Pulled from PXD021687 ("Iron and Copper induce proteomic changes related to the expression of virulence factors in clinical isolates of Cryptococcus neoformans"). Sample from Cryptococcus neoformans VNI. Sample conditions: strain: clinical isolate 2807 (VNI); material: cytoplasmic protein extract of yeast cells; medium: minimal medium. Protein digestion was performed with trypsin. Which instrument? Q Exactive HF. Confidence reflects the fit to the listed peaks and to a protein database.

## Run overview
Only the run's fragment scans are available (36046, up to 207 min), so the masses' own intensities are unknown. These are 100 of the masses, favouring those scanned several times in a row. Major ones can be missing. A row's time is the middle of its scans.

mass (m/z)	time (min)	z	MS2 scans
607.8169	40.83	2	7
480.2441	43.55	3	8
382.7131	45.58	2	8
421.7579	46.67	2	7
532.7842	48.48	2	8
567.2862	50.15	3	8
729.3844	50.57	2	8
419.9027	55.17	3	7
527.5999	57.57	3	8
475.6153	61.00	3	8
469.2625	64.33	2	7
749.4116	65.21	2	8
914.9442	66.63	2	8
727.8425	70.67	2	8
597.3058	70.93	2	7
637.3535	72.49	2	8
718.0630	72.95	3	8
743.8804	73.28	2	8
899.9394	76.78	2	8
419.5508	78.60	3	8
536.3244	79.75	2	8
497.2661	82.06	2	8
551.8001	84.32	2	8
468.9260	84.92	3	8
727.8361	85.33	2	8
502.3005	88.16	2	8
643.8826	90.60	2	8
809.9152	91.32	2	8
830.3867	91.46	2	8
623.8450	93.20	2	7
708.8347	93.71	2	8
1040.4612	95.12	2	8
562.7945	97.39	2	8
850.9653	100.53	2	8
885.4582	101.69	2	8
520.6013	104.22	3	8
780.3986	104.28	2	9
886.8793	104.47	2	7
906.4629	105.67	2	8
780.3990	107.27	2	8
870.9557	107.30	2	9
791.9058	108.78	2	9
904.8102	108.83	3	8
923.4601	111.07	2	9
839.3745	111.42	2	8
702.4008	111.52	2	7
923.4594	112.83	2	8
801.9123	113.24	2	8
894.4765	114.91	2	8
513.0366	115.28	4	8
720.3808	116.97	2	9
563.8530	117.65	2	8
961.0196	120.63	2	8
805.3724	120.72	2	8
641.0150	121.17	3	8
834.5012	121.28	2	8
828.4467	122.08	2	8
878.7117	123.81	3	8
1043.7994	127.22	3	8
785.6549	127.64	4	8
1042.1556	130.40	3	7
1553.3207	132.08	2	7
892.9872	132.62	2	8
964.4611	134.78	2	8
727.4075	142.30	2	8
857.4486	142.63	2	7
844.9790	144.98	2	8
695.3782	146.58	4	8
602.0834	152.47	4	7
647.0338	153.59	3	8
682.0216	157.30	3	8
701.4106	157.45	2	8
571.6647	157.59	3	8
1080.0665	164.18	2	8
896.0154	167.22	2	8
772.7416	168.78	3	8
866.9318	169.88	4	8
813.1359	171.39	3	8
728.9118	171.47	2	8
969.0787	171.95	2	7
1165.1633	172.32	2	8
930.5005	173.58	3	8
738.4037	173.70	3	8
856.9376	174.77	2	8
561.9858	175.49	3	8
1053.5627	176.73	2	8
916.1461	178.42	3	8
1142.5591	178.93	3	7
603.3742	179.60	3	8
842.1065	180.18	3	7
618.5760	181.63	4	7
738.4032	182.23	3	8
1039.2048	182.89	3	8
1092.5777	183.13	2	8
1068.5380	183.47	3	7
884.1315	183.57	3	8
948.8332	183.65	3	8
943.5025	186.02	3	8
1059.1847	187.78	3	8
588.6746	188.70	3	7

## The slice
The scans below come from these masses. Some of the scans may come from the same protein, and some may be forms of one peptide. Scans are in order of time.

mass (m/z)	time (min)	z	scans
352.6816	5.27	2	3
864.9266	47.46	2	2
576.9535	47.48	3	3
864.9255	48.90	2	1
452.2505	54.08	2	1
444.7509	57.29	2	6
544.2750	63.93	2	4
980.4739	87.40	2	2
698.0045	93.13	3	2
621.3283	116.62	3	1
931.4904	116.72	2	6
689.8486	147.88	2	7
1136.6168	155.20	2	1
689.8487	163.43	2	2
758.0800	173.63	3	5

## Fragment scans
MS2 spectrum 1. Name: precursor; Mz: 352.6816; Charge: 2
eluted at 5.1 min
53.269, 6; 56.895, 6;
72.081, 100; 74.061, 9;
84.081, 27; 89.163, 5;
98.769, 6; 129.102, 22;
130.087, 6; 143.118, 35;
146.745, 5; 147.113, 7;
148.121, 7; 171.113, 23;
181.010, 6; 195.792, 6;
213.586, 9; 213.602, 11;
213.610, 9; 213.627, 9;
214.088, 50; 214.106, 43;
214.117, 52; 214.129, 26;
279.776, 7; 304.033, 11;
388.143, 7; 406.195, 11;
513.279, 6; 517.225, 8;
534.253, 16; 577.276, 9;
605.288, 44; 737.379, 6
Putative peptide: VAQDGSK
Confidence in the match: 0.98
Protein: 40S ribosomal protein S7 (CNAG_04445, J9VZI7)
Fragment ions:
53.269, 6 = ?; 56.895, 6 = ?;
72.081, 100 = V immonium; 74.061, 9 = ?;
84.081, 27 = K-NH3 immonium; 89.163, 5 = ?;
98.769, 6 = ?; 129.102, 22 = y(1)-H2O;
130.087, 6 = y(1)-NH3; 143.118, 35 = a(2);
146.745, 5 = ?; 147.113, 7 = y(1);
148.121, 7 = ?; 171.113, 23 = b(2);
181.010, 6 = ?; 195.792, 6 = ?;
213.586, 9 = ?; 213.602, 11 = ?;
213.610, 9 = ?; 213.627, 9 = ?;
214.088, 50 = ?; 214.106, 43 = ?;
214.117, 52 = ?; 214.129, 26 = ?;
279.776, 7 = ?; 304.033, 11 = ?;
388.143, 7 = int(QDGS); 406.195, 11 = y(4);
513.279, 6 = ?; 517.225, 8 = y(5)-NH3;
534.253, 16 = y(5); 577.276, 9 = ?;
605.288, 44 = y(6); 737.379, 6 = ?

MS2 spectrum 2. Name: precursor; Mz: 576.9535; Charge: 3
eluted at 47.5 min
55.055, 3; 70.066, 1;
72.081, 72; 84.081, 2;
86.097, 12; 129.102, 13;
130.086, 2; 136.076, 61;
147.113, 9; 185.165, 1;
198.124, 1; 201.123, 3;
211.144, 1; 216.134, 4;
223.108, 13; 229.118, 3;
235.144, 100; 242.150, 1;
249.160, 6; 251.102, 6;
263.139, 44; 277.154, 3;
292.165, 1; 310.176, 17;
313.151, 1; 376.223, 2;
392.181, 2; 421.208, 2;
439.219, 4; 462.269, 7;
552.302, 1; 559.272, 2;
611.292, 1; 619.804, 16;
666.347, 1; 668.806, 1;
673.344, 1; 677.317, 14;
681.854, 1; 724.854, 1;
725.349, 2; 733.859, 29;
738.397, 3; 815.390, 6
Putative peptide: VYLDSKDQNNLEYK
Confidence in the match: 0.99
Protein: 40S ribosomal protein S7 (CNAG_04445, J9VZI7)
Fragment ions:
55.055, 3 = ?; 70.066, 1 = ?;
72.081, 72 = V immonium; 84.081, 2 = K-NH3 immonium;
86.097, 12 = L/I immonium; 129.102, 13 = y(1)-H2O;
130.086, 2 = y(1)-NH3; 136.076, 61 = Y immonium;
147.113, 9 = y(1); 185.165, 1 = ?;
198.124, 1 = int(SK-H2O); 201.123, 3 = int(LD-CO);
211.144, 1 = ?; 216.134, 4 = int(SK);
223.108, 13 = ?; 229.118, 3 = int(LD);
235.144, 100 = a(2); 242.150, 1 = ?;
249.160, 6 = int(YL-CO); 251.102, 6 = ?;
263.139, 44 = b(2); 277.154, 3 = int(YL);
292.165, 1 = y(2)-H2O; 310.176, 17 = y(2);
313.151, 1 = ?; 376.223, 2 = b(3);
392.181, 2 = int(YLD); 421.208, 2 = y(3)-H2O;
439.219, 4 = y(3); 462.269, 7 = ?;
552.302, 1 = y(4); 559.272, 2 = ?;
611.292, 1 = y(10)-NH3++; 619.804, 16 = y(10)++;
666.347, 1 = y(5); 668.806, 1 = y(11)-NH3++;
673.344, 1 = ?; 677.317, 14 = y(11)++;
681.854, 1 = ?; 724.854, 1 = y(12)-H2O++;
725.349, 2 = y(12)-NH3++; 733.859, 29 = y(12)++;
738.397, 3 = ?; 815.390, 6 = y(13)++

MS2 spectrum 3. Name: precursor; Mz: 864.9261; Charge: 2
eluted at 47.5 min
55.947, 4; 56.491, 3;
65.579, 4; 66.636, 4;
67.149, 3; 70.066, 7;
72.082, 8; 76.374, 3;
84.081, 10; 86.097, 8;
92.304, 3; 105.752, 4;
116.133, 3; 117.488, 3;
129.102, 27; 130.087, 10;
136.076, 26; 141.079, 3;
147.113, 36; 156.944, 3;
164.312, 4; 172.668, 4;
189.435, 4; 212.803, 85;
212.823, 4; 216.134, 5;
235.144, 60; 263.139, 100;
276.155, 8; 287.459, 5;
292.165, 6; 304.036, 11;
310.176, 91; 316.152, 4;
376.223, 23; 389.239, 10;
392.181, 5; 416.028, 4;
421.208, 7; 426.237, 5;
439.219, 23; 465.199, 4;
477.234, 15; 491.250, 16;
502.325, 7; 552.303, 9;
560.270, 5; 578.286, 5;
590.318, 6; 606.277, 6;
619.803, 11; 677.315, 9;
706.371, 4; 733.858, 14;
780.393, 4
The same neutral mass as scan 2, at another charge and at about the same time. The peaks in common include scan 2's b(3), y(1), y(2), y(3), y(4), y(10)++, y(11)++ and y(12)++.
Putative peptide: VYLDSKDQNNLEYK
Confidence in the match: 0.99
Protein: 40S ribosomal protein S7 (CNAG_04445, J9VZI7)
Fragment ions:
55.947, 4 = ?; 56.491, 3 = ?;
65.579, 4 = ?; 66.636, 4 = ?;
67.149, 3 = ?; 70.066, 7 = ?;
72.082, 8 = V immonium; 76.374, 3 = ?;
84.081, 10 = K-NH3 immonium; 86.097, 8 = L/I immonium;
92.304, 3 = ?; 105.752, 4 = ?;
116.133, 3 = ?; 117.488, 3 = ?;
129.102, 27 = y(1)-H2O; 130.087, 10 = y(1)-NH3;
136.076, 26 = Y immonium; 141.079, 3 = ?;
147.113, 36 = y(1); 156.944, 3 = ?;
164.312, 4 = ?; 172.668, 4 = ?;
189.435, 4 = ?; 212.803, 85 = ?;
212.823, 4 = ?; 216.134, 5 = int(SK);
235.144, 60 = a(2); 263.139, 100 = b(2);
276.155, 8 = ?; 287.459, 5 = ?;
292.165, 6 = y(2)-H2O; 304.036, 11 = ?;
310.176, 91 = y(2); 316.152, 4 = int(LDS);
376.223, 23 = b(3); 389.239, 10 = ?;
392.181, 5 = int(YLD); 416.028, 4 = ?;
421.208, 7 = y(3)-H2O; 426.237, 5 = ?;
439.219, 23 = y(3); 465.199, 4 = ?;
477.234, 15 = ?; 491.250, 16 = b(4);
502.325, 7 = ?; 552.303, 9 = y(4);
560.270, 5 = b(5)-H2O; 578.286, 5 = b(5);
590.318, 6 = ?; 606.277, 6 = ?;
619.803, 11 = y(10)++; 677.315, 9 = y(11)++;
706.371, 4 = b(6); 733.858, 14 = y(12)++;
780.393, 4 = y(6)

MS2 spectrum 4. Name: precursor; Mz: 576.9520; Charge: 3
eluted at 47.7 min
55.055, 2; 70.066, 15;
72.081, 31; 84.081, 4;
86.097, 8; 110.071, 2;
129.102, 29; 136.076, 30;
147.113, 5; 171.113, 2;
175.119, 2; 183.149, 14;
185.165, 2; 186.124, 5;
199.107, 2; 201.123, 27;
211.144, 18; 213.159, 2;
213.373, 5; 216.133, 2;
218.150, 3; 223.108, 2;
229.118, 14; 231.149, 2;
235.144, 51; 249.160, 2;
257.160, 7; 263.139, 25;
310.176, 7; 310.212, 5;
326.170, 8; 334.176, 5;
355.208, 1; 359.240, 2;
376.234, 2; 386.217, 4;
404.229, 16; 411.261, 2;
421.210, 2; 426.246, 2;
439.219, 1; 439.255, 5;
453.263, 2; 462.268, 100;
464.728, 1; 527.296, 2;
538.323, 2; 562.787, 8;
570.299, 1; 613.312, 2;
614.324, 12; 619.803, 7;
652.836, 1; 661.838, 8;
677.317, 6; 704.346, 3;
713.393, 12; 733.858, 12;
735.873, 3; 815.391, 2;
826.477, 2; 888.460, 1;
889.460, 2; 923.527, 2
Same neutral mass as scan 3, at another charge and at about the same time. The peaks in common include scan 3's b(2), y(1), y(2), y(3), y(10)++, y(11)++ and y(12)++.
Putative peptide: VYLDSKDQNNLEYK
Confidence in the match: 0.99
Protein: 40S ribosomal protein S7 (CNAG_04445, J9VZI7)
Fragment ions:
55.055, 2 = ?; 70.066, 15 = ?;
72.081, 31 = V immonium; 84.081, 4 = K-NH3 immonium;
86.097, 8 = L/I immonium; 110.071, 2 = ?;
129.102, 29 = y(1)-H2O; 136.076, 30 = Y immonium;
147.113, 5 = y(1); 171.113, 2 = ?;
175.119, 2 = ?; 183.149, 14 = ?;
185.165, 2 = ?; 186.124, 5 = ?;
199.107, 2 = ?; 201.123, 27 = ?;
211.144, 18 = ?; 213.159, 2 = ?;
213.373, 5 = ?; 216.133, 2 = ?;
218.150, 3 = ?; 223.108, 2 = ?;
229.118, 14 = ?; 231.149, 2 = ?;
235.144, 51 = a(2); 249.160, 2 = ?;
257.160, 7 = ?; 263.139, 25 = b(2);
310.176, 7 = y(2); 310.212, 5 = ?;
326.170, 8 = ?; 334.176, 5 = ?;
355.208, 1 = ?; 359.240, 2 = ?;
376.234, 2 = ?; 386.217, 4 = ?;
404.229, 16 = ?; 411.261, 2 = ?;
421.210, 2 = y(3)-H2O; 426.246, 2 = ?;
439.219, 1 = y(3); 439.255, 5 = ?;
453.263, 2 = ?; 462.268, 100 = ?;
464.728, 1 = ?; 527.296, 2 = ?;
538.323, 2 = ?; 562.787, 8 = ?;
570.299, 1 = ?; 613.312, 2 = ?;
614.324, 12 = ?; 619.803, 7 = y(10)++;
652.836, 1 = ?; 661.838, 8 = ?;
677.317, 6 = y(11)++; 704.346, 3 = ?;
713.393, 12 = ?; 733.858, 12 = y(12)++;
735.873, 3 = ?; 815.391, 2 = y(13)++;
826.477, 2 = ?; 888.460, 1 = ?;
889.460, 2 = ?; 923.527, 2 = ?
Probably co-isolated: DLPIVSTAHAK (2+, m/z 576.33): 218.15 (y(2)) | 229.12 (b(2)) | 326.17 (b(3)) | 355.21 (y(3)) | 426.25 (y(4)) | 439.26 (b(4)) | 527.30 (y(5)) | 538.32 (b(5)) | 614.32 (y(6)) | 713.39 (y(7)) | 826.48 (y(8)) | 923.53 (y(9))

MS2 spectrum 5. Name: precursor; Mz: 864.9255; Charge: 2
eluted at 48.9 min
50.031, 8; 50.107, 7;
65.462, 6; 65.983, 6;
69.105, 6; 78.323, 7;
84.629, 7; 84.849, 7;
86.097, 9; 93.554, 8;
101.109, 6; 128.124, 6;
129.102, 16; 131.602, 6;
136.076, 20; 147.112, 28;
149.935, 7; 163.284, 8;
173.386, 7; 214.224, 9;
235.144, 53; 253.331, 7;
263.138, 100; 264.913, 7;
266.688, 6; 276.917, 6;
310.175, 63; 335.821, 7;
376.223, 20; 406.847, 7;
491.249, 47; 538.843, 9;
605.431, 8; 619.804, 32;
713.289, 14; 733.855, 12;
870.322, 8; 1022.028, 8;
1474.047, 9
Same precursor as scan 3. The peaks in common include scan 3's b(2), b(3), b(4), y(1), y(2), y(10)++ and y(12)++.
Putative peptide: VYLDSKDQNNLEYK
Confidence in the match: 0.90
Protein: 40S ribosomal protein S7 (CNAG_04445, J9VZI7)
Fragment ions:
50.031, 8 = ?; 50.107, 7 = ?;
65.462, 6 = ?; 65.983, 6 = ?;
69.105, 6 = ?; 78.323, 7 = ?;
84.629, 7 = ?; 84.849, 7 = ?;
86.097, 9 = L/I immonium; 93.554, 8 = ?;
101.109, 6 = ?; 128.124, 6 = ?;
129.102, 16 = y(1)-H2O; 131.602, 6 = ?;
136.076, 20 = Y immonium; 147.112, 28 = y(1);
149.935, 7 = ?; 163.284, 8 = ?;
173.386, 7 = ?; 214.224, 9 = ?;
235.144, 53 = a(2); 253.331, 7 = ?;
263.138, 100 = b(2); 264.913, 7 = ?;
266.688, 6 = ?; 276.917, 6 = ?;
310.175, 63 = y(2); 335.821, 7 = ?;
376.223, 20 = b(3); 406.847, 7 = ?;
491.249, 47 = b(4); 538.843, 9 = ?;
605.431, 8 = ?; 619.804, 32 = y(10)++;
713.289, 14 = ?; 733.855, 12 = y(12)++;
870.322, 8 = ?; 1022.028, 8 = ?;
1474.047, 9 = ?

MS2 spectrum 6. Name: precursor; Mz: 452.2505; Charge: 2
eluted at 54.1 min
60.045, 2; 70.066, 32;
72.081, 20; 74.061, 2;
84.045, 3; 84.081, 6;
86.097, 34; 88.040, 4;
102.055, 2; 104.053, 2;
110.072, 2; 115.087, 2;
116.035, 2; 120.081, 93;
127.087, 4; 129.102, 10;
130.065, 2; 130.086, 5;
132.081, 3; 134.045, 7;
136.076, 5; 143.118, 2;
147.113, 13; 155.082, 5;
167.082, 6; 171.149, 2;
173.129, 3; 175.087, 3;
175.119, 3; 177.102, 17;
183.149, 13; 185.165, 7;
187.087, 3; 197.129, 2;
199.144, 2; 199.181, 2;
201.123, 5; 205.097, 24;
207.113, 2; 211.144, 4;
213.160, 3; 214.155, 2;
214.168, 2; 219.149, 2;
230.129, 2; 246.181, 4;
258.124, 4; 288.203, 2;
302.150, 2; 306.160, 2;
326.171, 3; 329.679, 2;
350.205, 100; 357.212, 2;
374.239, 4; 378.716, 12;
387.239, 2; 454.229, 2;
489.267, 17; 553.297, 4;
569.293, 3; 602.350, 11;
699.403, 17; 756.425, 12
Putative peptide: FGPIDQVK
Confidence in the match: 0.99
Protein: Cytoplasmic protein (CNAG_04005, J9VP92)
Fragment ions:
60.045, 2 = ?; 70.066, 32 = P immonium;
72.081, 20 = V immonium; 74.061, 2 = ?;
84.045, 3 = Q-NH3 immonium; 84.081, 6 = K-NH3 immonium;
86.097, 34 = L/I immonium; 88.040, 4 = D immonium;
102.055, 2 = ?; 104.053, 2 = ?;
110.072, 2 = ?; 115.087, 2 = ?;
116.035, 2 = ?; 120.081, 93 = F immonium;
127.087, 4 = int(GP-CO); 129.102, 10 = y(1)-H2O;
130.065, 2 = ?; 130.086, 5 = y(1)-NH3;
132.081, 3 = ?; 134.045, 7 = ?;
136.076, 5 = ?; 143.118, 2 = ?;
147.113, 13 = y(1); 155.082, 5 = int(GP);
167.082, 6 = ?; 171.149, 2 = ?;
173.129, 3 = ?; 175.087, 3 = ?;
175.119, 3 = ?; 177.102, 17 = a(2);
183.149, 13 = int(PI-CO); 185.165, 7 = ?;
187.087, 3 = b(2)-H2O; 197.129, 2 = ?;
199.144, 2 = ?; 199.181, 2 = ?;
201.123, 5 = ?; 205.097, 24 = b(2);
207.113, 2 = ?; 211.144, 4 = int(PI);
213.160, 3 = ?; 214.155, 2 = ?;
214.168, 2 = ?; 219.149, 2 = ?;
230.129, 2 = ?; 246.181, 4 = y(2);
258.124, 4 = ?; 288.203, 2 = ?;
302.150, 2 = b(3); 306.160, 2 = ?;
326.171, 3 = int(PID); 329.679, 2 = ?;
350.205, 100 = y(6)++; 357.212, 2 = y(3)-NH3;
374.239, 4 = y(3); 378.716, 12 = y(7)++;
387.239, 2 = ?; 454.229, 2 = int(PIDQ);
489.267, 17 = y(4); 553.297, 4 = int(PIDQV);
569.293, 3 = ?; 602.350, 11 = y(5);
699.403, 17 = y(6); 756.425, 12 = y(7)

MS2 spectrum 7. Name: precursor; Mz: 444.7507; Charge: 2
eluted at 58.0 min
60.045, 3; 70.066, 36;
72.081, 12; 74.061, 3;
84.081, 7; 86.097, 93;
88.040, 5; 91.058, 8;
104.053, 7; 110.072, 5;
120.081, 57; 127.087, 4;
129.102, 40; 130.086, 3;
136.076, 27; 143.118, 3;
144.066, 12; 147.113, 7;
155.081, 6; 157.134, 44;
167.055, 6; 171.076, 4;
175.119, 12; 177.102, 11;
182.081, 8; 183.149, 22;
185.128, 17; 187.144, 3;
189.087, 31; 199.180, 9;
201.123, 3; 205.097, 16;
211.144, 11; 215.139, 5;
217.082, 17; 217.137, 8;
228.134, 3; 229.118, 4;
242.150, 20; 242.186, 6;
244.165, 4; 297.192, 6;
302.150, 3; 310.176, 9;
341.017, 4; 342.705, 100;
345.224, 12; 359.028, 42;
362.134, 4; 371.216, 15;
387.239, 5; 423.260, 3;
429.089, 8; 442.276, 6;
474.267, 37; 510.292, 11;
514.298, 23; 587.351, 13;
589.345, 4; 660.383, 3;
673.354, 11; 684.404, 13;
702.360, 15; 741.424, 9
Putative peptide: FGPIEAVR
Confidence in the match: 0.99
Protein: Cytoplasmic protein (CNAG_04005, J9VP92)
Fragment ions:
60.045, 3 = ?; 70.066, 36 = P immonium;
72.081, 12 = V immonium; 74.061, 3 = ?;
84.081, 7 = ?; 86.097, 93 = L/I immonium;
88.040, 5 = ?; 91.058, 8 = ?;
104.053, 7 = ?; 110.072, 5 = ?;
120.081, 57 = F immonium; 127.087, 4 = int(GP-CO);
129.102, 40 = ?; 130.086, 3 = ?;
136.076, 27 = ?; 143.118, 3 = ?;
144.066, 12 = ?; 147.113, 7 = ?;
155.081, 6 = int(GP); 157.134, 44 = ?;
167.055, 6 = ?; 171.076, 4 = ?;
175.119, 12 = y(1); 177.102, 11 = a(2);
182.081, 8 = ?; 183.149, 22 = int(PI-CO);
185.128, 17 = ?; 187.144, 3 = ?;
189.087, 31 = ?; 199.180, 9 = ?;
201.123, 3 = ?; 205.097, 16 = b(2);
211.144, 11 = int(PI); 215.139, 5 = ?;
217.082, 17 = ?; 217.137, 8 = ?;
228.134, 3 = ?; 229.118, 4 = ?;
242.150, 20 = ?; 242.186, 6 = ?;
244.165, 4 = ?; 297.192, 6 = ?;
302.150, 3 = b(3); 310.176, 9 = ?;
341.017, 4 = ?; 342.705, 100 = y(6)++;
345.224, 12 = y(3); 359.028, 42 = ?;
362.134, 4 = ?; 371.216, 15 = y(7)++;
387.239, 5 = ?; 423.260, 3 = ?;
429.089, 8 = ?; 442.276, 6 = ?;
474.267, 37 = y(4); 510.292, 11 = int(PIEAV);
514.298, 23 = ?; 587.351, 13 = y(5);
589.345, 4 = ?; 660.383, 3 = ?;
673.354, 11 = ?; 684.404, 13 = y(6);
702.360, 15 = ?; 741.424, 9 = y(7)

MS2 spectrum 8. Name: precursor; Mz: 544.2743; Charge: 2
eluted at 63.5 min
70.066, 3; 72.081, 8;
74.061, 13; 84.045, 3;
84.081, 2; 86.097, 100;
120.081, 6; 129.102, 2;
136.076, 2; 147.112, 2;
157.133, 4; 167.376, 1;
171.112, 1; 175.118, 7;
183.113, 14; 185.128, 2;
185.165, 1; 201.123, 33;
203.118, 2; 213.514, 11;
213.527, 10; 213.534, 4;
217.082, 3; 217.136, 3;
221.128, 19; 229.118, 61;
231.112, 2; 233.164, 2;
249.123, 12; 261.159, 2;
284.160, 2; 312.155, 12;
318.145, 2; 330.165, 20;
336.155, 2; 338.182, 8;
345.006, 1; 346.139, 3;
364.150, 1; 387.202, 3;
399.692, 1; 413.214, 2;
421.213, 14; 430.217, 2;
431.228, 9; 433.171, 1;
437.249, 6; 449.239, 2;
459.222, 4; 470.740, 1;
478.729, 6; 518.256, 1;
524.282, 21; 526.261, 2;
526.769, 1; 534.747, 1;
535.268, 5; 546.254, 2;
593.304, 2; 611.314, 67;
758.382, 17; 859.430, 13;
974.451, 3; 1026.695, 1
Putative peptide: LDTFSSVYR
Confidence in the match: 0.99
Protein: 40S ribosomal protein S7 (CNAG_04445, J9VZI7)
Fragment ions:
70.066, 3 = ?; 72.081, 8 = V immonium;
74.061, 13 = T immonium; 84.045, 3 = ?;
84.081, 2 = ?; 86.097, 100 = L/I immonium;
120.081, 6 = F immonium; 129.102, 2 = ?;
136.076, 2 = Y immonium; 147.112, 2 = ?;
157.133, 4 = ?; 167.376, 1 = ?;
171.112, 1 = ?; 175.118, 7 = y(1);
183.113, 14 = ?; 185.128, 2 = ?;
185.165, 1 = ?; 201.123, 33 = a(2);
203.118, 2 = ?; 213.514, 11 = ?;
213.527, 10 = ?; 213.534, 4 = ?;
217.082, 3 = int(DT); 217.136, 3 = ?;
221.128, 19 = int(TF-CO); 229.118, 61 = b(2);
231.112, 2 = int(TF-H2O); 233.164, 2 = ?;
249.123, 12 = int(TF); 261.159, 2 = ?;
284.160, 2 = ?; 312.155, 12 = b(3)-H2O;
318.145, 2 = int(TFS-H2O); 330.165, 20 = b(3);
336.155, 2 = int(TFS); 338.182, 8 = y(2);
345.006, 1 = ?; 346.139, 3 = int(DTF-H2O);
364.150, 1 = int(DTF); 387.202, 3 = ?;
399.692, 1 = ?; 413.214, 2 = ?;
421.213, 14 = y(7)-H2O++; 430.217, 2 = y(7)++;
431.228, 9 = ?; 433.171, 1 = ?;
437.249, 6 = y(3); 449.239, 2 = ?;
459.222, 4 = b(4)-H2O; 470.740, 1 = ?;
478.729, 6 = y(8)-H2O++; 518.256, 1 = ?;
524.282, 21 = y(4); 526.261, 2 = ?;
526.769, 1 = ?; 534.747, 1 = ?;
535.268, 5 = precursor-H2O++; 546.254, 2 = b(5)-H2O;
593.304, 2 = y(5)-H2O; 611.314, 67 = y(5);
758.382, 17 = y(6); 859.430, 13 = y(7);
974.451, 3 = y(8); 1026.695, 1 = ?

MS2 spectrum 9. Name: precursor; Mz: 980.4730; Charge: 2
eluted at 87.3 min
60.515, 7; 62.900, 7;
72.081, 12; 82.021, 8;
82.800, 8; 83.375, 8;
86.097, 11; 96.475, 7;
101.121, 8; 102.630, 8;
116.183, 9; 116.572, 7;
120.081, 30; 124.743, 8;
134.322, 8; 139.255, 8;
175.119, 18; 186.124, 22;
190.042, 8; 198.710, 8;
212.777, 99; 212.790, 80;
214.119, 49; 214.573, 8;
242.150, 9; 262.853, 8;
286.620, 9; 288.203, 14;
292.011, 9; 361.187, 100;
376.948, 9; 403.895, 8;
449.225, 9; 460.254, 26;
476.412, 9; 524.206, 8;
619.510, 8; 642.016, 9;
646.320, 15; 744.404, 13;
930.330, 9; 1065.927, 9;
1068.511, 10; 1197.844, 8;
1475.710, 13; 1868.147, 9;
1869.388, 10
Putative peptide: NVFVGNLDPETNEQDLR
Confidence in the match: 0.90
Protein: Cytoplasmic protein (CNAG_04005, J9VP92)
Fragment ions:
60.515, 7 = ?; 62.900, 7 = ?;
72.081, 12 = V immonium; 82.021, 8 = ?;
82.800, 8 = ?; 83.375, 8 = ?;
86.097, 11 = L/I immonium; 96.475, 7 = ?;
101.121, 8 = ?; 102.630, 8 = ?;
116.183, 9 = ?; 116.572, 7 = ?;
120.081, 30 = F immonium; 124.743, 8 = ?;
134.322, 8 = ?; 139.255, 8 = ?;
175.119, 18 = y(1); 186.124, 22 = a(2);
190.042, 8 = ?; 198.710, 8 = ?;
212.777, 99 = ?; 212.790, 80 = ?;
214.119, 49 = b(2); 214.573, 8 = ?;
242.150, 9 = ?; 262.853, 8 = ?;
286.620, 9 = ?; 288.203, 14 = y(2);
292.011, 9 = ?; 361.187, 100 = b(3);
376.948, 9 = ?; 403.895, 8 = ?;
449.225, 9 = ?; 460.254, 26 = b(4);
476.412, 9 = ?; 524.206, 8 = ?;
619.510, 8 = ?; 642.016, 9 = ?;
646.320, 15 = ?; 744.404, 13 = b(7);
930.330, 9 = ?; 1065.927, 9 = ?;
1068.511, 10 = ?; 1197.844, 8 = ?;
1475.710, 13 = ?; 1868.147, 9 = ?;
1869.388, 10 = ?

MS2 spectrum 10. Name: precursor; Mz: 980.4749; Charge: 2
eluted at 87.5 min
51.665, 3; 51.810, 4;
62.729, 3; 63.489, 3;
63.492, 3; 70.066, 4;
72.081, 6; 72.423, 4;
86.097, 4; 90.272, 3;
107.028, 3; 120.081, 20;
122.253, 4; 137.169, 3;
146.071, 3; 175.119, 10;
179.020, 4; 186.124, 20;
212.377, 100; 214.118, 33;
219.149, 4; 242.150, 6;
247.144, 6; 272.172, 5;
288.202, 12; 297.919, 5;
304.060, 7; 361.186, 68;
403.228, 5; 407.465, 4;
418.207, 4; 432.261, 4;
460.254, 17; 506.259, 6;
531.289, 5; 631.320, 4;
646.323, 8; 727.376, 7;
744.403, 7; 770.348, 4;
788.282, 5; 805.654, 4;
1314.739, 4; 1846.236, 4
Same precursor as scan 9 and at about the same time. The peaks in common include scan 9's b(2), b(3), b(4), b(7), y(1) and y(2).
Putative peptide: NVFVGNLDPETNEQDLR
Confidence in the match: 0.99
Protein: Cytoplasmic protein (CNAG_04005, J9VP92)
Fragment ions:
51.665, 3 = ?; 51.810, 4 = ?;
62.729, 3 = ?; 63.489, 3 = ?;
63.492, 3 = ?; 70.066, 4 = P immonium;
72.081, 6 = V immonium; 72.423, 4 = ?;
86.097, 4 = L/I immonium; 90.272, 3 = ?;
107.028, 3 = ?; 120.081, 20 = F immonium;
122.253, 4 = ?; 137.169, 3 = ?;
146.071, 3 = ?; 175.119, 10 = y(1);
179.020, 4 = ?; 186.124, 20 = a(2);
212.377, 100 = ?; 214.118, 33 = b(2);
219.149, 4 = int(VF-CO); 242.150, 6 = ?;
247.144, 6 = int(VF); 272.172, 5 = ?;
288.202, 12 = y(2); 297.919, 5 = ?;
304.060, 7 = ?; 361.186, 68 = b(3);
403.228, 5 = y(3); 407.465, 4 = ?;
418.207, 4 = int(FVGN); 432.261, 4 = a(4);
460.254, 17 = b(4); 506.259, 6 = ?;
531.289, 5 = y(4); 631.320, 4 = b(6);
646.323, 8 = ?; 727.376, 7 = b(7)-NH3;
744.403, 7 = b(7); 770.348, 4 = ?;
788.282, 5 = ?; 805.654, 4 = ?;
1314.739, 4 = ?; 1846.236, 4 = ?

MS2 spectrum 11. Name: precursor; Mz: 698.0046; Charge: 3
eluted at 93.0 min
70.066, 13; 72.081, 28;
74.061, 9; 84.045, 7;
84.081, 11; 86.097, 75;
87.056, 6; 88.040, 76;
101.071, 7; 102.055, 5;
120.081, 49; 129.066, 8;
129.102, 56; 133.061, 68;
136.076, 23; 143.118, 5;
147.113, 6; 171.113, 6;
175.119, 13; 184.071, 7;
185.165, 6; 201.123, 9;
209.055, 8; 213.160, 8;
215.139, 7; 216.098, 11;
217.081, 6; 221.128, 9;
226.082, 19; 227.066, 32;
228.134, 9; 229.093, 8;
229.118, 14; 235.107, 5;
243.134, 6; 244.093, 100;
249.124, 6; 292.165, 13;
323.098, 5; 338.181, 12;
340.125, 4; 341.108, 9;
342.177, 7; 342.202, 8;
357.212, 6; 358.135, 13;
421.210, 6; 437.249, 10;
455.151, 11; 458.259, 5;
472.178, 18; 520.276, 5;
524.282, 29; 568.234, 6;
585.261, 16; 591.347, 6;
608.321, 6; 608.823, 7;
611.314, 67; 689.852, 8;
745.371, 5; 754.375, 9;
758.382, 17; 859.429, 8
Against scan 8, this peptide measures about 1004.46 Da heavier. The peaks in common include scan 8's y(1), y(2), y(3), y(4), y(5), y(6) and y(7).
Putative peptide: DQNNLEYKLDTFSSVYR
Confidence in the match: 0.99
Protein: 40S ribosomal protein S7 (CNAG_04445, J9VZI7)
Fragment ions:
70.066, 13 = ?; 72.081, 28 = V immonium;
74.061, 9 = T immonium; 84.045, 7 = E-H2O immonium;
84.081, 11 = K-NH3 immonium; 86.097, 75 = L/I immonium;
87.056, 6 = N immonium; 88.040, 76 = a(1);
101.071, 7 = Q immonium; 102.055, 5 = E immonium;
120.081, 49 = F immonium; 129.066, 8 = ?;
129.102, 56 = ?; 133.061, 68 = ?;
136.076, 23 = Y immonium; 143.118, 5 = ?;
147.113, 6 = ?; 171.113, 6 = ?;
175.119, 13 = y(1); 184.071, 7 = ?;
185.165, 6 = ?; 201.123, 9 = int(LD-CO);
209.055, 8 = ?; 213.160, 8 = ?;
215.139, 7 = int(LE-CO); 216.098, 11 = a(2);
217.081, 6 = int(DT); 221.128, 9 = int(TF-CO);
226.082, 19 = b(2)-H2O; 227.066, 32 = b(2)-NH3;
228.134, 9 = int(NL); 229.093, 8 = int(NN);
229.118, 14 = int(LD); 235.107, 5 = int(FS);
243.134, 6 = int(LE); 244.093, 100 = b(2);
249.124, 6 = int(TF); 292.165, 13 = int(YK);
323.098, 5 = ?; 338.181, 12 = y(2);
340.125, 4 = b(3)-H2O; 341.108, 9 = b(3)-NH3;
342.177, 7 = int(NNL); 342.202, 8 = ?;
357.212, 6 = int(KLD); 358.135, 13 = b(3);
421.210, 6 = y(7)-H2O++; 437.249, 10 = y(3);
455.151, 11 = b(4)-NH3; 458.259, 5 = int(KLDT);
472.178, 18 = b(4); 520.276, 5 = int(YKLD);
524.282, 29 = y(4); 568.234, 6 = b(5)-NH3;
585.261, 16 = b(5); 591.347, 6 = ?;
608.321, 6 = y(10)++; 608.823, 7 = y(10)++ 13C;
611.314, 67 = y(5); 689.852, 8 = y(11)++;
745.371, 5 = y(12)-H2O++; 754.375, 9 = y(12)++;
758.382, 17 = y(6); 859.429, 8 = y(7)

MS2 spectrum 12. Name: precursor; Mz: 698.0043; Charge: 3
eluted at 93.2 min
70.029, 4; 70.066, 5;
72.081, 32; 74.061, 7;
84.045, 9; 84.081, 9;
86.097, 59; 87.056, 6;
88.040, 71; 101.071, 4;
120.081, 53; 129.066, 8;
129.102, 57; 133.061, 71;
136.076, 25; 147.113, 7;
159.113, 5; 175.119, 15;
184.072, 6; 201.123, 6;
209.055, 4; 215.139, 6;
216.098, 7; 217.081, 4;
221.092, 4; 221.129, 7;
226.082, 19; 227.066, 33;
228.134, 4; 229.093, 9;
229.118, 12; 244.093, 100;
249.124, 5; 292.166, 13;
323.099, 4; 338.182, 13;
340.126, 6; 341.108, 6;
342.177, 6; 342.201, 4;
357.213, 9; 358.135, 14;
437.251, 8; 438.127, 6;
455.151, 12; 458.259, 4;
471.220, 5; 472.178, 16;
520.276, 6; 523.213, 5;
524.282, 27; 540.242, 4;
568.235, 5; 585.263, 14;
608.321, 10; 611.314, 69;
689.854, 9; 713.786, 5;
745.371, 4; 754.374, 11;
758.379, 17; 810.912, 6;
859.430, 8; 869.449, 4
Same precursor as scan 11 and at about the same time. Shared peaks include that scan's y(3), y(4), y(5), y(6), y(7), y(10)++, y(11)++ and y(12)++.
Putative peptide: DQNNLEYKLDTFSSVYR
Confidence in the match: 0.99
Protein: 40S ribosomal protein S7 (CNAG_04445, J9VZI7)
Fragment ions:
70.029, 4 = ?; 70.066, 5 = ?;
72.081, 32 = V immonium; 74.061, 7 = T immonium;
84.045, 9 = E-H2O immonium; 84.081, 9 = K-NH3 immonium;
86.097, 59 = L/I immonium; 87.056, 6 = N immonium;
88.040, 71 = a(1); 101.071, 4 = Q immonium;
120.081, 53 = F immonium; 129.066, 8 = ?;
129.102, 57 = ?; 133.061, 71 = ?;
136.076, 25 = Y immonium; 147.113, 7 = ?;
159.113, 5 = ?; 175.119, 15 = y(1);
184.072, 6 = ?; 201.123, 6 = int(LD-CO);
209.055, 4 = ?; 215.139, 6 = ?;
216.098, 7 = a(2); 217.081, 4 = int(DT);
221.092, 4 = ?; 221.129, 7 = int(TF-CO);
226.082, 19 = b(2)-H2O; 227.066, 33 = b(2)-NH3;
228.134, 4 = int(NL); 229.093, 9 = int(NN);
229.118, 12 = int(LD); 244.093, 100 = b(2);
249.124, 5 = int(TF); 292.166, 13 = int(YK);
323.099, 4 = ?; 338.182, 13 = y(2);
340.126, 6 = b(3)-H2O; 341.108, 6 = b(3)-NH3;
342.177, 6 = int(NNL); 342.201, 4 = ?;
357.213, 9 = int(KLD); 358.135, 14 = b(3);
437.251, 8 = y(3); 438.127, 6 = ?;
455.151, 12 = b(4)-NH3; 458.259, 4 = int(KLDT);
471.220, 5 = int(NNLE); 472.178, 16 = b(4);
520.276, 6 = int(YKLD); 523.213, 5 = ?;
524.282, 27 = y(4); 540.242, 4 = ?;
568.235, 5 = b(5)-NH3; 585.263, 14 = b(5);
608.321, 10 = y(10)++; 611.314, 69 = y(5);
689.854, 9 = y(11)++; 713.786, 5 = ?;
745.371, 4 = y(12)-H2O++; 754.374, 11 = y(12)++;
758.379, 17 = y(6); 810.912, 6 = y(13)++;
859.430, 8 = y(7); 869.449, 4 = ?

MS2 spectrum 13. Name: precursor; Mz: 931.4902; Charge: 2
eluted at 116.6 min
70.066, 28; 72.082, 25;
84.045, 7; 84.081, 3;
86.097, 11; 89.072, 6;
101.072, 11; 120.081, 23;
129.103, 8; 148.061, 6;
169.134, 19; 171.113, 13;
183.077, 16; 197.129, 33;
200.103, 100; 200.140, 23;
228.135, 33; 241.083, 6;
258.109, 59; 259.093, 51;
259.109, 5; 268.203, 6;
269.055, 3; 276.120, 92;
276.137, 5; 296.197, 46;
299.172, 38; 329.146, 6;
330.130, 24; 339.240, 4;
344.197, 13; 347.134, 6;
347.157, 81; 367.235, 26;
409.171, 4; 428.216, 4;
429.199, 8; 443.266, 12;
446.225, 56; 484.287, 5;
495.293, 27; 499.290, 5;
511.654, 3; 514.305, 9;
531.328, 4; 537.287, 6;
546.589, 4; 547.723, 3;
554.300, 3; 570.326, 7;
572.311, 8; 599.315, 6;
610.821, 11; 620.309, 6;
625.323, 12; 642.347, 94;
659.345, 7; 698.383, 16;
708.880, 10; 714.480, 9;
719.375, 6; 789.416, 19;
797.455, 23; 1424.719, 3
Putative peptide: NLAGKDVVFEFPVVAQE
Confidence in the match: 0.99
Protein: 40S ribosomal protein S7 (CNAG_04445, J9VZI7)
Fragment ions:
70.066, 28 = P immonium; 72.082, 25 = V immonium;
84.045, 7 = E-H2O immonium; 84.081, 3 = K-NH3 immonium;
86.097, 11 = L/I immonium; 89.072, 6 = ?;
101.072, 11 = Q immonium; 120.081, 23 = F immonium;
129.103, 8 = ?; 148.061, 6 = y(1);
169.134, 19 = int(PV-CO); 171.113, 13 = int(VA);
183.077, 16 = ?; 197.129, 33 = int(PV);
200.103, 100 = int(AQ); 200.140, 23 = a(2);
228.135, 33 = b(2); 241.083, 6 = ?;
258.109, 59 = y(2)-H2O; 259.093, 51 = y(2)-NH3;
259.109, 5 = ?; 268.203, 6 = ?;
269.055, 3 = ?; 276.120, 92 = y(2);
276.137, 5 = ?; 296.197, 46 = int(PVV);
299.172, 38 = b(3); 329.146, 6 = y(3)-H2O;
330.130, 24 = y(3)-NH3; 339.240, 4 = ?;
344.197, 13 = int(FPV); 347.134, 6 = ?;
347.157, 81 = y(3); 367.235, 26 = int(PVVA);
409.171, 4 = ?; 428.216, 4 = y(4)-H2O;
429.199, 8 = y(4)-NH3; 443.266, 12 = int(FPVV);
446.225, 56 = y(4); 484.287, 5 = b(5);
495.293, 27 = int(PVVAQ); 499.290, 5 = ?;
511.654, 3 = ?; 514.305, 9 = ?;
531.328, 4 = ?; 537.287, 6 = b(10)++;
546.589, 4 = ?; 547.723, 3 = ?;
554.300, 3 = ?; 570.326, 7 = ?;
572.311, 8 = ?; 599.315, 6 = b(6);
610.821, 11 = b(11)++; 620.309, 6 = ?;
625.323, 12 = y(6)-NH3; 642.347, 94 = y(6);
659.345, 7 = b(12)++; 698.383, 16 = b(7);
708.880, 10 = b(13)++; 714.480, 9 = ?;
719.375, 6 = ?; 789.416, 19 = y(7);
797.455, 23 = b(8); 1424.719, 3 = ?

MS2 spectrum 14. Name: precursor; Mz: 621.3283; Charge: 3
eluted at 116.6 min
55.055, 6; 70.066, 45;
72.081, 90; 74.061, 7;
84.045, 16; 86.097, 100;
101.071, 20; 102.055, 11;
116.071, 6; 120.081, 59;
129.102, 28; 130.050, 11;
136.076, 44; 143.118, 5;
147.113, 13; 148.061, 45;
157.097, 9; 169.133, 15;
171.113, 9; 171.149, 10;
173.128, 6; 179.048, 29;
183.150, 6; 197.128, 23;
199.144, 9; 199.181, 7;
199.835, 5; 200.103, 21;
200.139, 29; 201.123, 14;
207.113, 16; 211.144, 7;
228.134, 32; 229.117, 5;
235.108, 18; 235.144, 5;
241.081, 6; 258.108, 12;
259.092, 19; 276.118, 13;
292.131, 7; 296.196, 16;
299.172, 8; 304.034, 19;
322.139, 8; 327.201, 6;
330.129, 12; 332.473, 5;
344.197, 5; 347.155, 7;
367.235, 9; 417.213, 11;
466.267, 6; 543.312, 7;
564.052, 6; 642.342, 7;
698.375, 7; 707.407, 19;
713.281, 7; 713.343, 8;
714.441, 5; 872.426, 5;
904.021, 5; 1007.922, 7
Same neutral mass as scan 13, in a different charge state and at about the same time. The peaks in common include that scan's b(2), b(3), b(7), y(1), y(2), y(3) and y(6).
Putative peptide: NLAGKDVVFEFPVVAQE
Confidence in the match: 0.90
Protein: 40S ribosomal protein S7 (CNAG_04445, J9VZI7)
Fragment ions:
55.055, 6 = ?; 70.066, 45 = P immonium;
72.081, 90 = V immonium; 74.061, 7 = ?;
84.045, 16 = E-H2O immonium; 86.097, 100 = L/I immonium;
101.071, 20 = Q immonium; 102.055, 11 = E immonium;
116.071, 6 = ?; 120.081, 59 = F immonium;
129.102, 28 = ?; 130.050, 11 = y(1)-H2O;
136.076, 44 = ?; 143.118, 5 = int(VA-CO);
147.113, 13 = ?; 148.061, 45 = y(1);
157.097, 9 = ?; 169.133, 15 = int(PV-CO);
171.113, 9 = int(VA); 171.149, 10 = int(VV-CO);
173.128, 6 = ?; 179.048, 29 = ?;
183.150, 6 = ?; 197.128, 23 = int(PV);
199.144, 9 = int(VV); 199.181, 7 = ?;
199.835, 5 = ?; 200.103, 21 = int(AQ);
200.139, 29 = a(2); 201.123, 14 = ?;
207.113, 16 = ?; 211.144, 7 = ?;
228.134, 32 = b(2); 229.117, 5 = ?;
235.108, 18 = ?; 235.144, 5 = ?;
241.081, 6 = ?; 258.108, 12 = y(2)-H2O;
259.092, 19 = y(2)-NH3; 276.118, 13 = y(2);
292.131, 7 = ?; 296.196, 16 = int(PVV);
299.172, 8 = b(3); 304.034, 19 = ?;
322.139, 8 = ?; 327.201, 6 = ?;
330.129, 12 = y(3)-NH3; 332.473, 5 = ?;
344.197, 5 = int(FPV); 347.155, 7 = y(3);
367.235, 9 = int(PVVA); 417.213, 11 = ?;
466.267, 6 = ?; 543.312, 7 = ?;
564.052, 6 = ?; 642.342, 7 = y(6);
698.375, 7 = b(7); 707.407, 19 = ?;
713.281, 7 = ?; 713.343, 8 = ?;
714.441, 5 = ?; 872.426, 5 = ?;
904.021, 5 = ?; 1007.922, 7 = ?

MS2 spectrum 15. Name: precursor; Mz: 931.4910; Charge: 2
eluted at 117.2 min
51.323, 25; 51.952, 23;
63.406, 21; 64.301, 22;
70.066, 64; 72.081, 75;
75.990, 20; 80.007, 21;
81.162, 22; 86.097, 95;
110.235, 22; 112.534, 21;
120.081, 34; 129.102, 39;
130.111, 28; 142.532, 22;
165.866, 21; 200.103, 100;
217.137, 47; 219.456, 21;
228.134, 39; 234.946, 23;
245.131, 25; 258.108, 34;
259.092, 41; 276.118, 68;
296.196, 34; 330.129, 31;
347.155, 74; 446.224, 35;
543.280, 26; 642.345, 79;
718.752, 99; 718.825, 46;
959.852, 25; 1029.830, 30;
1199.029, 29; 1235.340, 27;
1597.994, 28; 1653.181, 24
The same precursor as scan 13. Shared peaks include scan 13's b(2), y(2), y(3), y(4) and y(6).
Putative peptide: NLAGKDVVFEFPVVAQE
Confidence in the match: 0.90
Protein: 40S ribosomal protein S7 (CNAG_04445, J9VZI7)
Fragment ions:
51.323, 25 = ?; 51.952, 23 = ?;
63.406, 21 = ?; 64.301, 22 = ?;
70.066, 64 = P immonium; 72.081, 75 = V immonium;
75.990, 20 = ?; 80.007, 21 = ?;
81.162, 22 = ?; 86.097, 95 = L/I immonium;
110.235, 22 = ?; 112.534, 21 = ?;
120.081, 34 = F immonium; 129.102, 39 = ?;
130.111, 28 = ?; 142.532, 22 = ?;
165.866, 21 = ?; 200.103, 100 = int(AQ);
217.137, 47 = ?; 219.456, 21 = ?;
228.134, 39 = b(2); 234.946, 23 = ?;
245.131, 25 = ?; 258.108, 34 = y(2)-H2O;
259.092, 41 = y(2)-NH3; 276.118, 68 = y(2);
296.196, 34 = int(PVV); 330.129, 31 = y(3)-NH3;
347.155, 74 = y(3); 446.224, 35 = y(4);
543.280, 26 = ?; 642.345, 79 = y(6);
718.752, 99 = ?; 718.825, 46 = ?;
959.852, 25 = ?; 1029.830, 30 = ?;
1199.029, 29 = ?; 1235.340, 27 = ?;
1597.994, 28 = ?; 1653.181, 24 = ?

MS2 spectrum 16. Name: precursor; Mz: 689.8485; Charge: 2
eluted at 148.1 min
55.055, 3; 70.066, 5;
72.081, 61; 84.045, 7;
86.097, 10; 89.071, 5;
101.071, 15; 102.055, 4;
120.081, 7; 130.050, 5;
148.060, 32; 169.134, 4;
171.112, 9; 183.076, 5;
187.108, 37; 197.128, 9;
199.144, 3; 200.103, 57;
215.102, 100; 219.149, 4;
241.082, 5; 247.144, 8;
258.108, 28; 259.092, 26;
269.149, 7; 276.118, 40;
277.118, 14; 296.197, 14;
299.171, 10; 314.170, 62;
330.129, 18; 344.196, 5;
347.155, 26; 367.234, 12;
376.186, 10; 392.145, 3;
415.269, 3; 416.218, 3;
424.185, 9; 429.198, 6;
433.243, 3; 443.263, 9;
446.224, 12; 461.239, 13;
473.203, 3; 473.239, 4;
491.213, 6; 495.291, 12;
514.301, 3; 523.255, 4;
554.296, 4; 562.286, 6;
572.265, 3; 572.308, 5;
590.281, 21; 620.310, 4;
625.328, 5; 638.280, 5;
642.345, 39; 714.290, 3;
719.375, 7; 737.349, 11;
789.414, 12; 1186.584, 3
Relative to scan 14, this peptide measures about 483.28 Da lighter. The peaks in common include scan 14's y(1), y(2), y(3) and y(6).
Putative peptide: DVVFEFPVVAQE
Confidence in the match: 0.99
Protein: 40S ribosomal protein S7 (CNAG_04445, J9VZI7)
Fragment ions:
55.055, 3 = ?; 70.066, 5 = P immonium;
72.081, 61 = V immonium; 84.045, 7 = E-H2O immonium;
86.097, 10 = ?; 89.071, 5 = ?;
101.071, 15 = Q immonium; 102.055, 4 = E immonium;
120.081, 7 = F immonium; 130.050, 5 = y(1)-H2O;
148.060, 32 = y(1); 169.134, 4 = int(PV-CO);
171.112, 9 = int(VA); 183.076, 5 = ?;
187.108, 37 = a(2); 197.128, 9 = int(PV);
199.144, 3 = int(VV); 200.103, 57 = int(AQ);
215.102, 100 = b(2); 219.149, 4 = int(VF-CO);
241.082, 5 = ?; 247.144, 8 = int(VF);
258.108, 28 = y(2)-H2O; 259.092, 26 = y(2)-NH3;
269.149, 7 = ?; 276.118, 40 = y(2);
277.118, 14 = int(FE); 296.197, 14 = int(PVV);
299.171, 10 = int(VAQ); 314.170, 62 = b(3);
330.129, 18 = y(3)-NH3; 344.196, 5 = int(FPV);
347.155, 26 = y(3); 367.234, 12 = int(PVVA);
376.186, 10 = int(VFE); 392.145, 3 = ?;
415.269, 3 = ?; 416.218, 3 = ?;
424.185, 9 = int(FEF); 429.198, 6 = y(4)-NH3;
433.243, 3 = a(4); 443.263, 9 = int(FPVV);
446.224, 12 = y(4); 461.239, 13 = b(4);
473.203, 3 = ?; 473.239, 4 = int(EFPV);
491.213, 6 = ?; 495.291, 12 = int(PVVAQ);
514.301, 3 = ?; 523.255, 4 = int(VFEF);
554.296, 4 = ?; 562.286, 6 = a(5);
572.265, 3 = b(5)-H2O; 572.308, 5 = ?;
590.281, 21 = b(5); 620.310, 4 = ?;
625.328, 5 = ?; 638.280, 5 = ?;
642.345, 39 = y(6); 714.290, 3 = ?;
719.375, 7 = ?; 737.349, 11 = b(6);
789.414, 12 = y(7); 1186.584, 3 = ?

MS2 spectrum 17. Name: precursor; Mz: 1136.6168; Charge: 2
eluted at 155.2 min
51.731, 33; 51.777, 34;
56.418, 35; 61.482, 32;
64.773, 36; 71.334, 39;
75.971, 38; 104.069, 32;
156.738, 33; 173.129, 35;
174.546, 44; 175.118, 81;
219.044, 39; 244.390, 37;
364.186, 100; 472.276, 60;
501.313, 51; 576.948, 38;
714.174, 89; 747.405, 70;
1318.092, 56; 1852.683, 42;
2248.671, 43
Putative peptide: TVYVGNLPAEASVDELLNLVR
Confidence in the match: 0.60
Other possibilities: something else (0.40)
Protein: Cytoplasmic protein (CNAG_04005, J9VP92), if the peptide is right
Fragment ions:
51.731, 33 = ?; 51.777, 34 = ?;
56.418, 35 = ?; 61.482, 32 = ?;
64.773, 36 = ?; 71.334, 39 = ?;
75.971, 38 = ?; 104.069, 32 = ?;
156.738, 33 = ?; 173.129, 35 = a(2);
174.546, 44 = ?; 175.118, 81 = y(1);
219.044, 39 = ?; 244.390, 37 = ?;
364.186, 100 = b(3); 472.276, 60 = ?;
501.313, 51 = y(4); 576.948, 38 = ?;
714.174, 89 = ?; 747.405, 70 = b(7);
1318.092, 56 = ?; 1852.683, 42 = ?;
2248.671, 43 = ?

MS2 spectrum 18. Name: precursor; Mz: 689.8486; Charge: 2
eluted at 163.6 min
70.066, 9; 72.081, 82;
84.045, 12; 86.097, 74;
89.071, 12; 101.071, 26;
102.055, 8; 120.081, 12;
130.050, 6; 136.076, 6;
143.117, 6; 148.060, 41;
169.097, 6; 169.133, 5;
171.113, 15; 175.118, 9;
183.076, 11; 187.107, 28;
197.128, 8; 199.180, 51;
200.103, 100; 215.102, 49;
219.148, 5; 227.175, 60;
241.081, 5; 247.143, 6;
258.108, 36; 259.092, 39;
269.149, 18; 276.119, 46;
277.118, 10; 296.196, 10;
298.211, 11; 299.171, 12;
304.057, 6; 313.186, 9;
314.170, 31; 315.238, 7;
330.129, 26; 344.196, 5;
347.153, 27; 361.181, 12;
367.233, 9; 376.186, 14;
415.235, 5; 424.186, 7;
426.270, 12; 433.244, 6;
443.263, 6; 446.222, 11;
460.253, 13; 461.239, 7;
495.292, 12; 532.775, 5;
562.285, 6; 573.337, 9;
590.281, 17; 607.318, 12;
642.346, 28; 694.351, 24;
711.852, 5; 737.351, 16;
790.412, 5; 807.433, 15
The same precursor as scan 16, but 15 min later. The peaks in common include that scan's b(4), b(5), b(6), y(1), y(2), y(3), y(4) and y(6).
Putative peptide: DVVFEFPVVAQE
Confidence in the match: 0.99
Protein: 40S ribosomal protein S7 (CNAG_04445, J9VZI7)
Fragment ions:
70.066, 9 = P immonium; 72.081, 82 = V immonium;
84.045, 12 = E-H2O immonium; 86.097, 74 = ?;
89.071, 12 = ?; 101.071, 26 = Q immonium;
102.055, 8 = E immonium; 120.081, 12 = F immonium;
130.050, 6 = y(1)-H2O; 136.076, 6 = ?;
143.117, 6 = int(VA-CO); 148.060, 41 = y(1);
169.097, 6 = ?; 169.133, 5 = int(PV-CO);
171.113, 15 = int(VA); 175.118, 9 = ?;
183.076, 11 = ?; 187.107, 28 = a(2);
197.128, 8 = int(PV); 199.180, 51 = ?;
200.103, 100 = int(AQ); 215.102, 49 = b(2);
219.148, 5 = int(VF-CO); 227.175, 60 = ?;
241.081, 5 = ?; 247.143, 6 = int(VF);
258.108, 36 = y(2)-H2O; 259.092, 39 = y(2)-NH3;
269.149, 18 = ?; 276.119, 46 = y(2);
277.118, 10 = int(FE); 296.196, 10 = int(PVV);
298.211, 11 = ?; 299.171, 12 = int(VAQ);
304.057, 6 = ?; 313.186, 9 = ?;
314.170, 31 = b(3); 315.238, 7 = ?;
330.129, 26 = y(3)-NH3; 344.196, 5 = int(FPV);
347.153, 27 = y(3); 361.181, 12 = ?;
367.233, 9 = int(PVVA); 376.186, 14 = int(VFE);
415.235, 5 = ?; 424.186, 7 = int(FEF);
426.270, 12 = ?; 433.244, 6 = a(4);
443.263, 6 = int(FPVV); 446.222, 11 = y(4);
460.253, 13 = ?; 461.239, 7 = b(4);
495.292, 12 = int(PVVAQ); 532.775, 5 = ?;
562.285, 6 = a(5); 573.337, 9 = ?;
590.281, 17 = b(5); 607.318, 12 = ?;
642.346, 28 = y(6); 694.351, 24 = ?;
711.852, 5 = ?; 737.351, 16 = b(6);
790.412, 5 = ?; 807.433, 15 = ?
Probably co-isolated: LLAQFLSFVADR (2+, m/z 690.39): 175.12 (y(1)) | 227.18 (b(2)) | 298.21 (b(3)) | 361.18 (y(3)) | 426.27 (b(4)) | 460.25 (y(4)) | 573.34 (b(5)) | 607.32 (y(5)) | 694.35 (y(6)) | 807.43 (y(7))

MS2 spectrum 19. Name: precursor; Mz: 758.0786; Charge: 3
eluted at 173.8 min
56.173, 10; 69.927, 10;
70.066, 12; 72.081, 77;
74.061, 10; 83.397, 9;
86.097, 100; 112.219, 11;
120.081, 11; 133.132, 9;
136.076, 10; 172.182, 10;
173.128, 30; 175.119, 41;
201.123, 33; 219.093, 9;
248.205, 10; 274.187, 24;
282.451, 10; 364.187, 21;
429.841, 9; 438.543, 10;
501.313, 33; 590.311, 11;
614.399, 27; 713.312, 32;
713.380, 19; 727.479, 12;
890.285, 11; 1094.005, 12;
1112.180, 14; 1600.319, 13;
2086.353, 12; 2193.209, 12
Putative peptide: TVYVGNLPAEASVDELLNLVR
Confidence in the match: 0.90
Protein: Cytoplasmic protein (CNAG_04005, J9VP92)
Fragment ions:
56.173, 10 = ?; 69.927, 10 = ?;
70.066, 12 = P immonium; 72.081, 77 = V immonium;
74.061, 10 = a(1); 83.397, 9 = ?;
86.097, 100 = L/I immonium; 112.219, 11 = ?;
120.081, 11 = ?; 133.132, 9 = ?;
136.076, 10 = Y immonium; 172.182, 10 = ?;
173.128, 30 = a(2); 175.119, 41 = y(1);
201.123, 33 = b(2); 219.093, 9 = ?;
248.205, 10 = ?; 274.187, 24 = y(2);
282.451, 10 = ?; 364.187, 21 = b(3);
429.841, 9 = ?; 438.543, 10 = ?;
501.313, 33 = y(4); 590.311, 11 = ?;
614.399, 27 = y(5); 713.312, 32 = ?;
713.380, 19 = ?; 727.479, 12 = y(6);
890.285, 11 = ?; 1094.005, 12 = ?;
1112.180, 14 = ?; 1600.319, 13 = ?;
2086.353, 12 = ?; 2193.209, 12 = ?

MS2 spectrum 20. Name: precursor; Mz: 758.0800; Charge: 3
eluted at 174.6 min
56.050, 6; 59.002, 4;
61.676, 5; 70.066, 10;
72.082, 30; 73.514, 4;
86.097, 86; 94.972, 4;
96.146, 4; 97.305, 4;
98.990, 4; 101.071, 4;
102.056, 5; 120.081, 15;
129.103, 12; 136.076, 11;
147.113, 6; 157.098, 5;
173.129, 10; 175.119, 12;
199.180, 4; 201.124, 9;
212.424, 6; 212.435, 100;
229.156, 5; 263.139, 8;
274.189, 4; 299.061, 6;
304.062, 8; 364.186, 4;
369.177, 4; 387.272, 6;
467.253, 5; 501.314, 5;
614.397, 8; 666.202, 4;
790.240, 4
Same precursor as scan 19. Shared peaks include that scan's b(2), b(3), y(1), y(2), y(4) and y(5).
Putative peptide: TVYVGNLPAEASVDELLNLVR
Confidence in the match: 0.90
Protein: Cytoplasmic protein (CNAG_04005, J9VP92)
Fragment ions:
56.050, 6 = ?; 59.002, 4 = ?;
61.676, 5 = ?; 70.066, 10 = P immonium;
72.082, 30 = V immonium; 73.514, 4 = ?;
86.097, 86 = L/I immonium; 94.972, 4 = ?;
96.146, 4 = ?; 97.305, 4 = ?;
98.990, 4 = ?; 101.071, 4 = ?;
102.056, 5 = E immonium; 120.081, 15 = ?;
129.103, 12 = int(VG-CO); 136.076, 11 = Y immonium;
147.113, 6 = ?; 157.098, 5 = int(VG);
173.129, 10 = a(2); 175.119, 12 = y(1);
199.180, 4 = ?; 201.124, 9 = b(2);
212.424, 6 = ?; 212.435, 100 = ?;
229.156, 5 = ?; 263.139, 8 = int(VY);
274.189, 4 = y(2); 299.061, 6 = ?;
304.062, 8 = ?; 364.186, 4 = b(3);
369.177, 4 = int(PAEA); 387.272, 6 = y(3);
467.253, 5 = ?; 501.314, 5 = y(4);
614.397, 8 = y(5); 666.202, 4 = ?;
790.240, 4 = ?

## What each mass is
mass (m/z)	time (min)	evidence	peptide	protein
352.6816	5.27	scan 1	VAQDGSK	40S ribosomal protein S7 (J9VZI7)
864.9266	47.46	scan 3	VYLDSKDQNNLEYK	40S ribosomal protein S7 (J9VZI7)
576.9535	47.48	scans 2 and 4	VYLDSKDQNNLEYK	40S ribosomal protein S7 (J9VZI7)
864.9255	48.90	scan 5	VYLDSKDQNNLEYK	40S ribosomal protein S7 (J9VZI7)
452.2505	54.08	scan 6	FGPIDQVK	Cytoplasmic protein (J9VP92)
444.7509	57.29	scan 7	FGPIEAVR	Cytoplasmic protein (J9VP92)
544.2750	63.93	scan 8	LDTFSSVYR	40S ribosomal protein S7 (J9VZI7)
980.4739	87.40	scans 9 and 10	NVFVGNLDPETNEQDLR	Cytoplasmic protein (J9VP92)
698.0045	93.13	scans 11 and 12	DQNNLEYKLDTFSSVYR	40S ribosomal protein S7 (J9VZI7)
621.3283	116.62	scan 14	NLAGKDVVFEFPVVAQE	40S ribosomal protein S7 (J9VZI7)
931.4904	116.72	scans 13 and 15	NLAGKDVVFEFPVVAQE	40S ribosomal protein S7 (J9VZI7)
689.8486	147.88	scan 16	DVVFEFPVVAQE	40S ribosomal protein S7 (J9VZI7)
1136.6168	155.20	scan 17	TVYVGNLPAEASVDELLNLVR (uncertain)	Cytoplasmic protein (J9VP92), if the peptide is right
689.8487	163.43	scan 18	DVVFEFPVVAQE	40S ribosomal protein S7 (J9VZI7)
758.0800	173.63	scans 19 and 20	TVYVGNLPAEASVDELLNLVR	Cytoplasmic protein (J9VP92)

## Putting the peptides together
- Scans 1, 2, 3, 4, 5, 8, 11, 12, 13, 14, 15, 16 and 18: 6 peptides of 40S ribosomal protein S7 (CNAG_04445, J9VZI7). These scans cover residues 150-156 and 160-199 of its 199 residues.
- Scans 6, 7, 9, 10, 19 and 20: 4 peptides of Cytoplasmic protein (CNAG_04005, J9VP92). These scans cover residues 253-281, 344-360 and 366-373 of its 713 residues. Scan 17 may belong here too.